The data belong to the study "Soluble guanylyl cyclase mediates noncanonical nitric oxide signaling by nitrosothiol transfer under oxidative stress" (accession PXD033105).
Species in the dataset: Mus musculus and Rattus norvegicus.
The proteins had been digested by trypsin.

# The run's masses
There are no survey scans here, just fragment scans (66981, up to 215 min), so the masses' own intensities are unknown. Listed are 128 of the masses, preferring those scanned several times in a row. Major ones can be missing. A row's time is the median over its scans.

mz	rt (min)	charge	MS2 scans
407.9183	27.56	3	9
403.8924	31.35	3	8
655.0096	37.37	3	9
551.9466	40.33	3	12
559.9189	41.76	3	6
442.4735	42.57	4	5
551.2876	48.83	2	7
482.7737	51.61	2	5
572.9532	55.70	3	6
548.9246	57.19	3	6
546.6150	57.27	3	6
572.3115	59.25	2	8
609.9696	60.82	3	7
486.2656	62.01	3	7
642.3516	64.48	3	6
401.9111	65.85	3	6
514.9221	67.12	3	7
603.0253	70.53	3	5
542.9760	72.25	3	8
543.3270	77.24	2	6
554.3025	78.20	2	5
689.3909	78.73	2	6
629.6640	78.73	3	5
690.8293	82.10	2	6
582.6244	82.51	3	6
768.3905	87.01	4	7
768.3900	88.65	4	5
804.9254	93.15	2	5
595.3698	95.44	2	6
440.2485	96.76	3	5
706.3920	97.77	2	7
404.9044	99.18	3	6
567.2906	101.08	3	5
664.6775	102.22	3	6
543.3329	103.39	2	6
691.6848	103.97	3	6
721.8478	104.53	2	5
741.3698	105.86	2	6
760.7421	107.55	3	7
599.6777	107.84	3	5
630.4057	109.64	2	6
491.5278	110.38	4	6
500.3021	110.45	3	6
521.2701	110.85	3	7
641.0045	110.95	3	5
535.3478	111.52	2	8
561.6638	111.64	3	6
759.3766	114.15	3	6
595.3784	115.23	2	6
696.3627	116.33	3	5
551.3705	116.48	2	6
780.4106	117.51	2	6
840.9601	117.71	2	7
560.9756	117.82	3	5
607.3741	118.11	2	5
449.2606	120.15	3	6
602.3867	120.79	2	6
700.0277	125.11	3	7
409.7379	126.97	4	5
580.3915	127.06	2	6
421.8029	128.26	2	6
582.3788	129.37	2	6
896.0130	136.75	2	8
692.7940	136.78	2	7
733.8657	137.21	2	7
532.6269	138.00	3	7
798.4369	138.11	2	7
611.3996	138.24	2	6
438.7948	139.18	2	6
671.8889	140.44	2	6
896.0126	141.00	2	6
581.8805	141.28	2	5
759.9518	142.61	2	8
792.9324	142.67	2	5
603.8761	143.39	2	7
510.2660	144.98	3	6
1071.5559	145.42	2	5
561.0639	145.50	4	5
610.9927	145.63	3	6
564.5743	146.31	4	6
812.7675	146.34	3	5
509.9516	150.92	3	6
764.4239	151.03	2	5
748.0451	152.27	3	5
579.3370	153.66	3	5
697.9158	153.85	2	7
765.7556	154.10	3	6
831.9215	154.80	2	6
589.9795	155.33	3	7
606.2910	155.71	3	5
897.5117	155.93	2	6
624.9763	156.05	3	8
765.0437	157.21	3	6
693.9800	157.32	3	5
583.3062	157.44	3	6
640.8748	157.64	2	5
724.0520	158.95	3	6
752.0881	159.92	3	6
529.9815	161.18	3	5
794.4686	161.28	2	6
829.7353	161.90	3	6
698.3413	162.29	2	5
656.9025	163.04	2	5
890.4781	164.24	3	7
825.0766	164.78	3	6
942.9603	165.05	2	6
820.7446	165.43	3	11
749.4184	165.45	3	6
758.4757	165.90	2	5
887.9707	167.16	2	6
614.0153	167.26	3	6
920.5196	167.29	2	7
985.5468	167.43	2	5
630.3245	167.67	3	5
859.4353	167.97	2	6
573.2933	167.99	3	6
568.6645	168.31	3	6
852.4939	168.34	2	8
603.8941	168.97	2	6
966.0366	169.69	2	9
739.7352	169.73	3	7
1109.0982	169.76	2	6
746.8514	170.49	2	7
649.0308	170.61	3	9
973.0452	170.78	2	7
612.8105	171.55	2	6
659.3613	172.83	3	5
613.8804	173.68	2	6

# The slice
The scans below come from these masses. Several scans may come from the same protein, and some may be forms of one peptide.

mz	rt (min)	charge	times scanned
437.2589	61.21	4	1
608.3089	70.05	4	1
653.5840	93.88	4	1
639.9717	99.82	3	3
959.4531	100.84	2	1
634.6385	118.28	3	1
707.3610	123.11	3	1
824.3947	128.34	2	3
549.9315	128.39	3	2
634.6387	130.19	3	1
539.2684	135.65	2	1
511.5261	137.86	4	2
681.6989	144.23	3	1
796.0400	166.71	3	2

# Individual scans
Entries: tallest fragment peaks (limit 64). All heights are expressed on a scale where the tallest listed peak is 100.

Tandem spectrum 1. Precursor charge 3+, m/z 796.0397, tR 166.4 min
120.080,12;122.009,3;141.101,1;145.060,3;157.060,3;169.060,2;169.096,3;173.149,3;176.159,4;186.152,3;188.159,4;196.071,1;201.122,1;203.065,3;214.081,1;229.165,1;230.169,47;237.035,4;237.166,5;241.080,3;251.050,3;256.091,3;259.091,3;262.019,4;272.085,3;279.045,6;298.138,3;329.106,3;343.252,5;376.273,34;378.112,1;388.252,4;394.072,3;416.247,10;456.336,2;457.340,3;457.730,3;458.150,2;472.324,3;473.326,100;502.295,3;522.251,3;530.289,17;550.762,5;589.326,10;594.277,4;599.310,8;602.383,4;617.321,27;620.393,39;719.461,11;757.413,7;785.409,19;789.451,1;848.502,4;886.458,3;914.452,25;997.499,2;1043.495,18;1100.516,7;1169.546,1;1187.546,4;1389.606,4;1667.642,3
Proposed sequence: (+229.16)-WNSPAEEGSSDC(+45.99)EVFPK(+229.16)
P(correct): 0.99
Annotated peaks: {"473.326": "y2", "230.169": "cleaved tag", "620.393": "y3", "376.273": "y1", "617.321": "b3", "914.452": "b6", "785.409": "b5", "1043.495": "b7", "530.289": "b2", "120.080": "imm F", "719.461": "y4", "589.326": "a3", "416.247": "b1", "599.310": "b3-18", "1100.516": "b8", "757.413": "a5", "279.045": "int C(+45.99)E", "237.166": "y2^2+", "1389.606": "b11", "388.252": "a1", "1187.546": "b9", "602.383": "y3-18", "848.502": "y5", "203.065": "int SD", "886.458": "a6", "169.096": "int PA", "394.072": "int DC(+45.99)E", "241.080": "int EE-18", "298.138": "int PAE", "251.050": "int C(+45.99)E-28", "145.060": "int GS", "502.295": "a2", "259.091": "int EE", "1667.642": "b13", "997.499": "y6", "141.101": "int PA-28", "378.112": "int C(+45.99)EV", "1169.546": "b9-18"}

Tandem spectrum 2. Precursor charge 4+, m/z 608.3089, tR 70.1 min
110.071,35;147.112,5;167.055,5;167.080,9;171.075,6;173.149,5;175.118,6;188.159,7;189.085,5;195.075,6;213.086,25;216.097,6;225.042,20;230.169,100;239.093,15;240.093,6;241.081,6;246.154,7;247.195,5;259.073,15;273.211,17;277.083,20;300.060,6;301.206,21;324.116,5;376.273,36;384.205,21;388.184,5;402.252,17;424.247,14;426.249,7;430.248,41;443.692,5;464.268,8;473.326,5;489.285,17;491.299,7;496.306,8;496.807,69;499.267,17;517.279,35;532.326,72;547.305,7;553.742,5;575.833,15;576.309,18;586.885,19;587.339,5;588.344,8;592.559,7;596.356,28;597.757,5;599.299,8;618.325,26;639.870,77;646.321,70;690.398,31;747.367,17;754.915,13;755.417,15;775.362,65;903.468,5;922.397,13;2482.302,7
Proposed sequence: (+229.16)-AESEEM(+15.99)ETSQAGSK(+229.16)DK(+229.16)
P(correct): 0.99
Annotated peaks: {"230.169": "cleaved tag", "639.870": "y8^2+", "532.326": "y6^2+", "646.321": "b4", "496.807": "y5^2+", "775.362": "b5", "430.248": "b2", "376.273": "y1", "517.279": "b3", "690.398": "y9^2+", "596.356": "y7^2+", "618.325": "a4", "301.206": "b1", "277.083": "int EM(+15.99)", "747.367": "a5", "402.252": "a2", "499.267": "b3-18", "273.211": "a1", "489.285": "a3", "755.417": "y10^2+ M+1", "259.073": "int EM(+15.99)-18", "754.915": "y10^2+", "922.397": "b6", "246.154": "y2^2+", "491.299": "y2", "216.097": "int SQ", "171.075": "int TS-18", "388.184": "int TSQA", "189.085": "int TS"}

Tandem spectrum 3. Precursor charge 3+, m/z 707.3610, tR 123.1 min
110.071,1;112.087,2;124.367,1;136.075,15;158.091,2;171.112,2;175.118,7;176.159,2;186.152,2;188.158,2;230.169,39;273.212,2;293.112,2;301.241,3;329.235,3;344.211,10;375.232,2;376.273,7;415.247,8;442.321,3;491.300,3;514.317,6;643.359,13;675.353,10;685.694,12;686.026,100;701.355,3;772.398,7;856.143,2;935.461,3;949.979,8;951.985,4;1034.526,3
Proposed sequence: (+229.16)-NAVEEYVYEM(+15.99)RDK(+229.16)
P(correct): 0.99
Annotated peaks: {"686.026": "parent-64^3+", "230.169": "cleaved tag", "136.075": "imm Y", "643.359": "b4", "344.211": "b1", "415.247": "b2", "772.398": "b5", "376.273": "y1", "514.317": "b3", "701.355": "parent-18^3+", "935.461": "b6", "1034.526": "b7", "491.300": "y2", "112.087": "imm R-17"}

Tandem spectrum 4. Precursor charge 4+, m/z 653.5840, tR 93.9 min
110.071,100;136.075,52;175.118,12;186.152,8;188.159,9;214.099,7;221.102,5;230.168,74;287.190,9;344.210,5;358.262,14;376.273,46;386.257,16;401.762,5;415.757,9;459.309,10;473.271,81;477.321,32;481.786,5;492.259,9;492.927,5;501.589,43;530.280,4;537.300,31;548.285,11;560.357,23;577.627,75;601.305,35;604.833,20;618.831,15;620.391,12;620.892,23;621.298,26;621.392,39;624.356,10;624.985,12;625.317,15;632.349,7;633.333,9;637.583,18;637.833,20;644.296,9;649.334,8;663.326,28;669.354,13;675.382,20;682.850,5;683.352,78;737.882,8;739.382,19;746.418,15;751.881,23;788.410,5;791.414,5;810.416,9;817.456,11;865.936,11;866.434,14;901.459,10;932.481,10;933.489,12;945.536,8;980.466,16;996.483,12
Proposed sequence: (+229.16)-NK(+229.16)EDQYEHLDAADM(+15.99)TK(+229.16)
P(correct): 0.99
Annotated peaks: {"110.071": "imm H", "473.271": "b4^2+", "683.352": "b7^2+", "577.627": "b10^3+", "230.168": "cleaved tag", "136.075": "imm Y", "376.273": "y1", "501.589": "b8^3+", "601.305": "b11^3+", "477.321": "y2", "537.300": "b5^2+", "663.326": "b13^3+", "560.357": "y3-64", "751.881": "b8^2+", "675.382": "y4-64", "637.833": "parent-64^4+ M+1", "739.382": "y4", "637.583": "parent-64^4+", "625.317": "b12^3+ M+1", "746.418": "y5-64", "618.831": "b6^2+", "866.434": "b10^2+ M+1", "358.262": "y1-18", "624.985": "b12^3+", "996.483": "y7", "865.936": "b10^2+", "817.456": "y6-64", "459.309": "y2-18", "624.356": "y3", "901.459": "b11^2+", "932.481": "y7-64", "810.416": "y5", "415.757": "b3^2+", "649.334": "parent-17^4+", "945.536": "b4", "344.210": "b1"}

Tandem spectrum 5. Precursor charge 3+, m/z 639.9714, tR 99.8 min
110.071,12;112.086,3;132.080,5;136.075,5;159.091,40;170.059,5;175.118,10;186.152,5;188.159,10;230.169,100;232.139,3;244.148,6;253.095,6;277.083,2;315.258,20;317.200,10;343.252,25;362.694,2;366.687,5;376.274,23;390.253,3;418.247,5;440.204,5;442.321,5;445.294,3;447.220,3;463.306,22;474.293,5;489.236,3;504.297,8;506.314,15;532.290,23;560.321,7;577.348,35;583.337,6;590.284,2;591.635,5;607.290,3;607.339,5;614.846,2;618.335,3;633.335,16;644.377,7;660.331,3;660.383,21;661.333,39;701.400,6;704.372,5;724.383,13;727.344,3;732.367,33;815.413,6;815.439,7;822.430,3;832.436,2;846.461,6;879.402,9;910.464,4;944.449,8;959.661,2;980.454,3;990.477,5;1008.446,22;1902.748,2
Proposed sequence: (+229.16)-STNEAM(+15.99)EWM(+15.99)NSK(+229.16)
P(correct): 0.99
Annotated peaks: {"230.169": "cleaved tag", "159.091": "imm W", "661.333": "b4", "577.348": "y3", "732.367": "b5", "532.290": "b3", "376.274": "y1", "1008.446": "b7", "463.306": "y2", "660.383": "y4-64", "633.335": "a4", "724.383": "y4", "317.200": "b1", "879.402": "b6", "944.449": "b7-64", "504.297": "a3", "560.321": "y3-17", "846.461": "y5-64", "418.247": "b2", "704.372": "a5", "910.464": "y5", "390.253": "a2", "447.220": "y5-17^2+", "445.294": "y2-18", "980.454": "a7", "362.694": "y4^2+", "277.083": "int M(+15.99)E"}

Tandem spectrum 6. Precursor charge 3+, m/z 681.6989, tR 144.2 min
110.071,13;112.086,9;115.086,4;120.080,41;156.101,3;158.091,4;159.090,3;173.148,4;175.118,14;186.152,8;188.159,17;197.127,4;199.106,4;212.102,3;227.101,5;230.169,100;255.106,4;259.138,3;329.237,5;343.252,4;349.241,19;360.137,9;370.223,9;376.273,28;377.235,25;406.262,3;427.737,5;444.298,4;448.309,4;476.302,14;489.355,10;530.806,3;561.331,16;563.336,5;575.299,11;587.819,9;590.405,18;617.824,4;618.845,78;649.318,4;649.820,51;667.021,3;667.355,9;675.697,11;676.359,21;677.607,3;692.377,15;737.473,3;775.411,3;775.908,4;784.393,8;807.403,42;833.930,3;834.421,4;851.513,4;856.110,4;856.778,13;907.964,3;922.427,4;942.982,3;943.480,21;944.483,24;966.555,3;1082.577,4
Proposed sequence: (+229.16)-FVSEDDRNNFTLK(+229.16)
P(correct): 0.99
Annotated peaks: {"230.169": "cleaved tag", "618.845": "y8^2+", "807.403": "b5", "120.080": "imm F", "376.273": "y1", "377.235": "b1", "676.359": "y9^2+", "349.241": "a1", "590.405": "y3", "561.331": "y7^2+", "692.377": "b4", "476.302": "b2", "675.697": "parent-18^3+", "489.355": "y2", "667.355": "y9-18^2+", "112.086": "imm R-17", "784.393": "y11^2+", "563.336": "b3", "448.309": "a2", "851.513": "y5", "922.427": "b6", "737.473": "y4", "833.930": "y12^2+"}

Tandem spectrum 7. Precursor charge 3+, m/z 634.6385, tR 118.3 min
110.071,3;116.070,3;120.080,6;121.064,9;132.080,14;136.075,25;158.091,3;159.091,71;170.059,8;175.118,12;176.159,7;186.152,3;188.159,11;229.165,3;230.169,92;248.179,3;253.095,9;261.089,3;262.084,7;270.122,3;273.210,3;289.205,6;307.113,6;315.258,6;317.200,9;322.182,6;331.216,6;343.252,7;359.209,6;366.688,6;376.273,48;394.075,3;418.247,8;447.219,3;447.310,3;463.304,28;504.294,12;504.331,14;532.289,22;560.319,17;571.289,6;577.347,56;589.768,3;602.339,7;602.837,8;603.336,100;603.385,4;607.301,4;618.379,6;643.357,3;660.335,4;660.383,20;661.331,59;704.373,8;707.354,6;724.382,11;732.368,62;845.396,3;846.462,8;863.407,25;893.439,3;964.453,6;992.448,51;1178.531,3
Relative to scan 5, the neutral mass is about 16.00 Da lighter. The peaks in common include that scan's b2, b3, b4, b5, y1, y2, y3 and y4. Shifted by that mass: that scan's b6 to 863.407, b7 to 992.448.
Proposed sequence: (+229.16)-STNEAMEWM(+15.99)NSK(+229.16)
P(correct): 0.99
Annotated peaks: {"230.169": "cleaved tag", "159.091": "imm W", "732.368": "b5", "661.331": "b4", "577.347": "y3", "992.448": "b7", "376.273": "y1", "463.304": "y2", "863.407": "b6", "532.289": "b3", "660.383": "y4-64", "560.319": "y3-17", "504.294": "a3", "724.382": "y4", "317.200": "b1", "418.247": "b2", "704.373": "a5", "846.462": "y5-64", "262.084": "int M(+15.99)N", "964.453": "a7", "289.205": "a1", "707.354": "y4-17", "845.396": "b6-18", "1178.531": "b8", "261.089": "int ME", "447.219": "y5-17^2+", "893.439": "y5-17"}

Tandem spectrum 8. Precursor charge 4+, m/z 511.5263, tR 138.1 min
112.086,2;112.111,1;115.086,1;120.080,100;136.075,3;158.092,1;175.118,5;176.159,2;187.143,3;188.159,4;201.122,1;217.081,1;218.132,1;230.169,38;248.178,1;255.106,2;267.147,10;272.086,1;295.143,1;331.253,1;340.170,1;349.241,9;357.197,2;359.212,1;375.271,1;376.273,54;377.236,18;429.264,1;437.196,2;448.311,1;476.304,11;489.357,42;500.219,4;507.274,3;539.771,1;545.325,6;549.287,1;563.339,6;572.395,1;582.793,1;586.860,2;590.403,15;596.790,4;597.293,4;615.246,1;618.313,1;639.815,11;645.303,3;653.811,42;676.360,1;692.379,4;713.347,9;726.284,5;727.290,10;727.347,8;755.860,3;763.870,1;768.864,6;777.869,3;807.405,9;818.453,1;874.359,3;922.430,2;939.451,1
The same neutral mass as scan 6, in a different charge state, but 6 min earlier. The peaks in common include scan 6's b3, b4, b5, b6, y1, y2, y3 and y9^2+.
Proposed sequence: (+229.16)-FVSEDDRNNFTLK(+229.16)
P(correct): 0.99
Annotated peaks: {"120.080": "imm F", "376.273": "y1", "489.357": "y2", "653.811": "b9^2+", "230.169": "cleaved tag", "377.236": "b1", "590.403": "y3", "476.304": "b2", "349.241": "a1", "807.405": "b5", "727.347": "b10^2+", "545.325": "b3-18", "563.339": "b3", "768.864": "b11-18^2+", "597.293": "b8^2+ M+1", "692.379": "b4", "500.219": "int DRNN", "596.790": "b8^2+", "645.303": "b9-17^2+", "507.274": "parent-17^4+", "777.869": "b11^2+", "112.086": "imm R-17", "922.430": "b6", "539.771": "b7^2+", "217.081": "int SE", "572.395": "y3-18", "676.360": "y9^2+", "448.311": "a2"}

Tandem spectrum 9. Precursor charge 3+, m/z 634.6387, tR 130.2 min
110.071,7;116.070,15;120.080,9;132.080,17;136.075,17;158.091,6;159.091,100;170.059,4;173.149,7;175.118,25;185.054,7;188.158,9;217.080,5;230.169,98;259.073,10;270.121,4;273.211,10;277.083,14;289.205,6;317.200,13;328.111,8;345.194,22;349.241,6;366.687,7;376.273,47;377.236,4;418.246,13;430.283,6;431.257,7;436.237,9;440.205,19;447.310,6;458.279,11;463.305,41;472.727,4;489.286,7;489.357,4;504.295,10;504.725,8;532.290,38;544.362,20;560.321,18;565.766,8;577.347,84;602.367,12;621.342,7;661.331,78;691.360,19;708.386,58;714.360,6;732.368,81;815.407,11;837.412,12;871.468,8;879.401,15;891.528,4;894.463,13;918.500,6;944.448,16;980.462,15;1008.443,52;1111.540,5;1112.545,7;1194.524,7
Same precursor as scan 7, but 12 min later. A modification may sit on another residue here, which would move the fragments between the two sites. Shared peaks include scan 7's b1, b2, b3, b4, b5, y1, y2 and y3.
Proposed sequence: (+229.16)-STNEAM(+15.99)EWMNSK(+229.16)
P(correct): 0.99
Annotated peaks: {"159.091": "imm W", "230.169": "cleaved tag", "577.347": "y3", "732.368": "b5", "661.331": "b4", "708.386": "y4", "1008.443": "b7", "376.273": "y1", "463.305": "y2", "532.290": "b3", "691.360": "y4-17", "560.321": "y3-17", "944.448": "b7-64", "879.401": "b6", "277.083": "int M(+15.99)E", "317.200": "b1", "418.246": "b2", "894.463": "y5", "815.407": "b6-64", "259.073": "int M(+15.99)E-18", "504.295": "a3", "1194.524": "b8", "714.360": "b5-18", "289.205": "a1"}
Another precursor seems to contribute: (+229.16)-ATSISTQLPDDPAK(+229.16)/3 at m/z 634.69, with y2 447.310, b3 489.286, y3 544.362, b4 602.367, y6 871.468, b7 918.500

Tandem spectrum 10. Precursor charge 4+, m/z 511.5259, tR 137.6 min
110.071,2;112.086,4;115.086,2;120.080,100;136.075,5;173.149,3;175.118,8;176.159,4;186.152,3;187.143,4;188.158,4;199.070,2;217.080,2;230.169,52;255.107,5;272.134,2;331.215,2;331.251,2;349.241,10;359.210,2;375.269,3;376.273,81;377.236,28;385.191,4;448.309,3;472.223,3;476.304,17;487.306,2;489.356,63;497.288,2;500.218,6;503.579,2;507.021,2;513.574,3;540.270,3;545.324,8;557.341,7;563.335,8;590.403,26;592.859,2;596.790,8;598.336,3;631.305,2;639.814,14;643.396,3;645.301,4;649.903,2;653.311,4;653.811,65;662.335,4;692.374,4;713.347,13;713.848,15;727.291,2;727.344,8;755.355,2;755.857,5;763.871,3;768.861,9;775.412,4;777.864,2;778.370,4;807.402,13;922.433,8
The same neutral mass as scan 6, in a different charge state, but 7 min earlier. The peaks in common include that scan's b2, b3, b4, b5, b6, y1, y2 and y3.
Proposed sequence: (+229.16)-FVSEDDRNNFTLK(+229.16)
P(correct): 0.99
Annotated peaks: {"120.080": "imm F", "376.273": "y1", "653.811": "b9^2+", "489.356": "y2", "230.169": "cleaved tag", "377.236": "b1", "590.403": "y3", "476.304": "b2", "807.402": "b5", "349.241": "a1", "768.861": "b11-18^2+", "545.324": "b3-18", "596.790": "b8^2+", "563.335": "b3", "922.433": "b6", "727.344": "b10^2+", "500.218": "int DRNN", "645.301": "b9-17^2+", "112.086": "imm R-17", "692.374": "b4", "385.191": "int RNN", "448.309": "a2", "217.080": "int SE", "199.070": "int SE-18", "777.864": "b11^2+", "507.021": "parent-18^4+", "272.134": "int DR"}

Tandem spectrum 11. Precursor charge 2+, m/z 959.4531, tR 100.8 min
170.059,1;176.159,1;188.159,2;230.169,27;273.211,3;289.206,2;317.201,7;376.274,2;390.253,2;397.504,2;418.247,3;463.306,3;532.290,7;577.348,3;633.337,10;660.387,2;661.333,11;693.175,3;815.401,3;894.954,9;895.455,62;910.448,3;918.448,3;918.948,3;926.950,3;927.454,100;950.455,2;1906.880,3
The same neutral mass as scan 5, in a different charge state. The peaks in common include scan 5's b1, b2, b3, b4, y1, y2 and y3.
Proposed sequence: (+229.16)-STNEAM(+15.99)EWM(+15.99)NSK(+229.16)
P(correct): 0.99
Annotated peaks: {"927.454": "parent-64^2+", "230.169": "cleaved tag", "661.333": "b4", "633.337": "a4", "532.290": "b3", "317.201": "b1", "815.401": "b6-64", "418.247": "b2", "463.306": "y2", "577.348": "y3", "950.455": "parent-18^2+", "289.206": "a1", "660.387": "y4-64", "390.253": "a2", "376.274": "y1"}

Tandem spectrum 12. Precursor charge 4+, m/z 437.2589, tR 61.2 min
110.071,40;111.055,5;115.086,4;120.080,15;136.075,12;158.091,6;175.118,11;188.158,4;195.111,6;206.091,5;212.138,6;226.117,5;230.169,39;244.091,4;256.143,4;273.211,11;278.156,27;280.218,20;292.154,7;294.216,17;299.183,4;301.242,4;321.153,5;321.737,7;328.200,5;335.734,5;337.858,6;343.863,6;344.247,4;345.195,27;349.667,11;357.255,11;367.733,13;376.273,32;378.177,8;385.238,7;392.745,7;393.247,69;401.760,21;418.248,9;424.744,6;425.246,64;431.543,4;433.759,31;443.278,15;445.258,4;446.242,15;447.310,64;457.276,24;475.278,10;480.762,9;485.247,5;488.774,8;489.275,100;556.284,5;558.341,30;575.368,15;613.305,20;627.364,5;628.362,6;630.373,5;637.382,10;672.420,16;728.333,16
Proposed sequence: (+229.16)-K(+229.16)M(+15.99)DQPPQAK(+229.16)
P(correct): 0.99
Annotated peaks: {"489.275": "b4^2+", "425.246": "b3^2+", "447.310": "y2", "230.169": "cleaved tag", "376.273": "y1", "558.341": "y3-17", "294.216": "b1^2+", "672.420": "y4", "575.368": "y3", "367.733": "b2^2+", "480.762": "b4-17^2+", "385.238": "y5^2+", "328.200": "y4-17^2+"}

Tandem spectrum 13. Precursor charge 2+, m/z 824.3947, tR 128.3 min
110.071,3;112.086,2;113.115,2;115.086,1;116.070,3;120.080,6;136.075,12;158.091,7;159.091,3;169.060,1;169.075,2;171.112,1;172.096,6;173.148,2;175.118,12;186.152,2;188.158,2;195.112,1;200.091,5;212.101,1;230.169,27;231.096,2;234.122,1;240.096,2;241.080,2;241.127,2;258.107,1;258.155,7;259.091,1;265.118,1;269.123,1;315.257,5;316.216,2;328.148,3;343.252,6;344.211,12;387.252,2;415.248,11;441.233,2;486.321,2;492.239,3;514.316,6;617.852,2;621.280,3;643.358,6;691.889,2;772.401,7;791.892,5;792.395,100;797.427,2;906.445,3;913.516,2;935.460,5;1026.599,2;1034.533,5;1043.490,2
Against scan 3, the neutral mass is about 472.29 Da lighter. Shared peaks include that scan's b1, b2, b3, b4, b5, b6 and b7.
Proposed sequence: (+229.16)-NAVEEYVYEM(+15.99)R
P(correct): 0.99
Annotated peaks: {"792.395": "parent-64^2+", "230.169": "cleaved tag", "344.211": "b1", "136.075": "imm Y", "175.118": "y1", "415.248": "b2", "158.091": "y1-17", "258.155": "y2-64", "772.401": "b5", "643.358": "b4", "514.316": "b3", "935.460": "b6", "1034.533": "b7", "387.252": "a2", "486.321": "a3", "316.216": "a1", "112.086": "imm R-17"}
Another precursor seems to contribute: (+229.16)-LAEQELIETSER/2 at m/z 823.94, with y4 492.239, y5 621.280, b6 913.516, b7 1026.599

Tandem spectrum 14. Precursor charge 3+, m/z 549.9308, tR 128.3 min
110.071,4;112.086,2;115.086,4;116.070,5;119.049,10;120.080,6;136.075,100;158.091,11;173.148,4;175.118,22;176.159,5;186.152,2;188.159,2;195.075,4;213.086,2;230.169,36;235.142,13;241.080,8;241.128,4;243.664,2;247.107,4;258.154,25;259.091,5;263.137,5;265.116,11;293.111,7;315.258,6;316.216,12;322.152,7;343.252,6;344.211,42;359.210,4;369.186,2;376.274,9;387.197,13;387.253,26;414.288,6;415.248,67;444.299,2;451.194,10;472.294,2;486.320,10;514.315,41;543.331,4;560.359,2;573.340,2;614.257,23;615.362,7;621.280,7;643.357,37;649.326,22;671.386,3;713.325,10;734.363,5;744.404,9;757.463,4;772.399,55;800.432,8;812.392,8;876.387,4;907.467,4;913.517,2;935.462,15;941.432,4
The same neutral mass as scan 13, in a different charge state and at about the same time. The peaks in common include scan 13's b1, b2, b3, b4, b5, b6 and y1.
Proposed sequence: (+229.16)-NAVEEYVYEM(+15.99)R
P(correct): 0.99
Annotated peaks: {"136.075": "imm Y", "415.248": "b2", "772.399": "b5", "344.211": "b1", "514.315": "b3", "643.357": "b4", "230.169": "cleaved tag", "387.253": "a2", "258.154": "y2-64", "614.257": "y4", "649.326": "y5-64", "175.118": "y1", "935.462": "b6", "387.197": "y3-64", "235.142": "int YV-28", "316.216": "a1", "158.091": "y1-17", "265.116": "int EY-28", "713.325": "y5", "486.320": "a3", "451.194": "y3", "744.404": "a5", "241.080": "int EE-18", "812.392": "y6-64", "615.362": "a4", "322.152": "y2", "293.111": "int EY", "259.091": "int EE", "263.137": "int YV", "941.432": "y7-64", "876.387": "y6", "907.467": "a6", "112.086": "imm R-17"}

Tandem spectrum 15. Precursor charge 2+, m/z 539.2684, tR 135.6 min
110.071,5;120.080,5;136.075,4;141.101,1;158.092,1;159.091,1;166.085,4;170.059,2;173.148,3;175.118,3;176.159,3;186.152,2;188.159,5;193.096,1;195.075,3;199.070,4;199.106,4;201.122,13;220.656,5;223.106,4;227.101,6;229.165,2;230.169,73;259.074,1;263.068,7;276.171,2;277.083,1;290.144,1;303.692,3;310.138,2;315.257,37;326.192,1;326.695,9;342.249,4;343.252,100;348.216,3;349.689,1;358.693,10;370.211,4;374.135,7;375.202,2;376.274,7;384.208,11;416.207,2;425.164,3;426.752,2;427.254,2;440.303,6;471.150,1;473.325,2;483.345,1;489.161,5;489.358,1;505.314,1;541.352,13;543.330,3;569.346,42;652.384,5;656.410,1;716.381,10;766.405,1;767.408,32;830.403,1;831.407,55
Proposed sequence: (+229.16)-LPEM(+15.99)DID
P(correct): 0.95
Annotated peaks: {"343.252": "b1", "230.169": "cleaved tag", "831.407": "b5", "569.346": "b3", "315.257": "a1", "767.408": "b5-64", "541.352": "a3", "716.381": "b4", "263.068": "int M(+15.99)D", "374.135": "int PEM(+15.99)", "227.101": "int PE", "440.303": "b2", "489.161": "int PEM(+15.99)D", "652.384": "b4-64", "199.106": "int PE-28", "259.074": "int EM(+15.99)-18", "277.083": "int EM(+15.99)"}

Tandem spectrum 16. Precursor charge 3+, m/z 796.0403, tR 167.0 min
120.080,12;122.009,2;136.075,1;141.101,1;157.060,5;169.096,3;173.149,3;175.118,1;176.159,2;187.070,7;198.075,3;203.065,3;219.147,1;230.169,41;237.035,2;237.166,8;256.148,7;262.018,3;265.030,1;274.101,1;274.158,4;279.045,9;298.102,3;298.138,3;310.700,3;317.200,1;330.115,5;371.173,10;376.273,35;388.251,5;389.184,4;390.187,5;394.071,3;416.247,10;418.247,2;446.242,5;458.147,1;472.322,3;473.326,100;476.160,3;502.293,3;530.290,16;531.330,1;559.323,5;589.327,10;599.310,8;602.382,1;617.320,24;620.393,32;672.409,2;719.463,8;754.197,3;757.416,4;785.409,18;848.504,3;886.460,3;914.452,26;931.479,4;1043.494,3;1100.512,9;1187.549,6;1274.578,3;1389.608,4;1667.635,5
The same precursor as scan 1. The peaks in common include scan 1's b11, b13, y1, y2, y2^2+, y3, y4 and y5.
Proposed sequence: (+229.16)-WNSPAEEGSSDC(+45.99)EVFPK(+229.16)
P(correct): 0.99
Annotated peaks: {"473.326": "y2", "230.169": "cleaved tag", "376.273": "y1", "620.393": "y3", "914.452": "b6", "617.320": "b3", "785.409": "b5", "530.290": "b2", "120.080": "imm F", "589.327": "a3", "416.247": "b1", "1100.512": "b8", "279.045": "int C(+45.99)E", "719.463": "y4", "237.166": "y2^2+", "599.310": "b3-18", "187.070": "int EG", "1187.549": "b9", "1667.635": "b13", "388.251": "a1", "1389.608": "b11", "757.416": "a5", "203.065": "int SD", "310.700": "y3^2+", "886.460": "a6", "169.096": "int PA", "502.293": "a2", "848.504": "y5", "1043.494": "b7", "394.071": "int DC(+45.99)E", "298.138": "int PAE", "1274.578": "b10", "237.035": "int DC(+45.99)-28", "274.101": "int EGS", "141.101": "int PA-28", "602.382": "y3-18", "265.030": "int DC(+45.99)"}

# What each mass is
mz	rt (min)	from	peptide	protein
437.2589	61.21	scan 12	(+229.16)-K(+229.16)M(+15.99)DQPPQAK(+229.16)	Hspa4
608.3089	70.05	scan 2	(+229.16)-AESEEM(+15.99)ETSQAGSK(+229.16)DK(+229.16)	Hspa4
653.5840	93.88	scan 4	(+229.16)-NK(+229.16)EDQYEHLDAADM(+15.99)TK(+229.16)	Hspa4
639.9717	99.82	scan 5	(+229.16)-STNEAM(+15.99)EWM(+15.99)NSK(+229.16)	Hspa4
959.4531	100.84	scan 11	(+229.16)-STNEAM(+15.99)EWM(+15.99)NSK(+229.16)	Hspa4
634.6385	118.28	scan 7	(+229.16)-STNEAMEWM(+15.99)NSK(+229.16)	Hspa4
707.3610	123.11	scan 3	(+229.16)-NAVEEYVYEM(+15.99)RDK(+229.16)	Hspa4
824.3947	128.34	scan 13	(+229.16)-NAVEEYVYEM(+15.99)R	Hspa4
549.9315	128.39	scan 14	(+229.16)-NAVEEYVYEM(+15.99)R	Hspa4
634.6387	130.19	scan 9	(+229.16)-STNEAM(+15.99)EWMNSK(+229.16)	Hspa4
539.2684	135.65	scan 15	(+229.16)-LPEM(+15.99)DID	Hspa4
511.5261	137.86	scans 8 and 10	(+229.16)-FVSEDDRNNFTLK(+229.16)	Hspa4
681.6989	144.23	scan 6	(+229.16)-FVSEDDRNNFTLK(+229.16)	Hspa4
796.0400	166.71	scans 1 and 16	(+229.16)-WNSPAEEGSSDC(+45.99)EVFPK(+229.16)	Hspa4

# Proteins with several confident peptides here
- Scans 1, 2, 3, 4, 5, 6, 7, 8, 9, 10, 11, 12, 13, 14, 15 and 16: 9 peptides of Heat shock 70 kDa protein 4 (Hspa4, O88600, Rattus norvegicus). These scans cover residues 406-422, 544-568, 619-631, 639-651, 718-733, 737-748 and 834-840 of its 840 residues.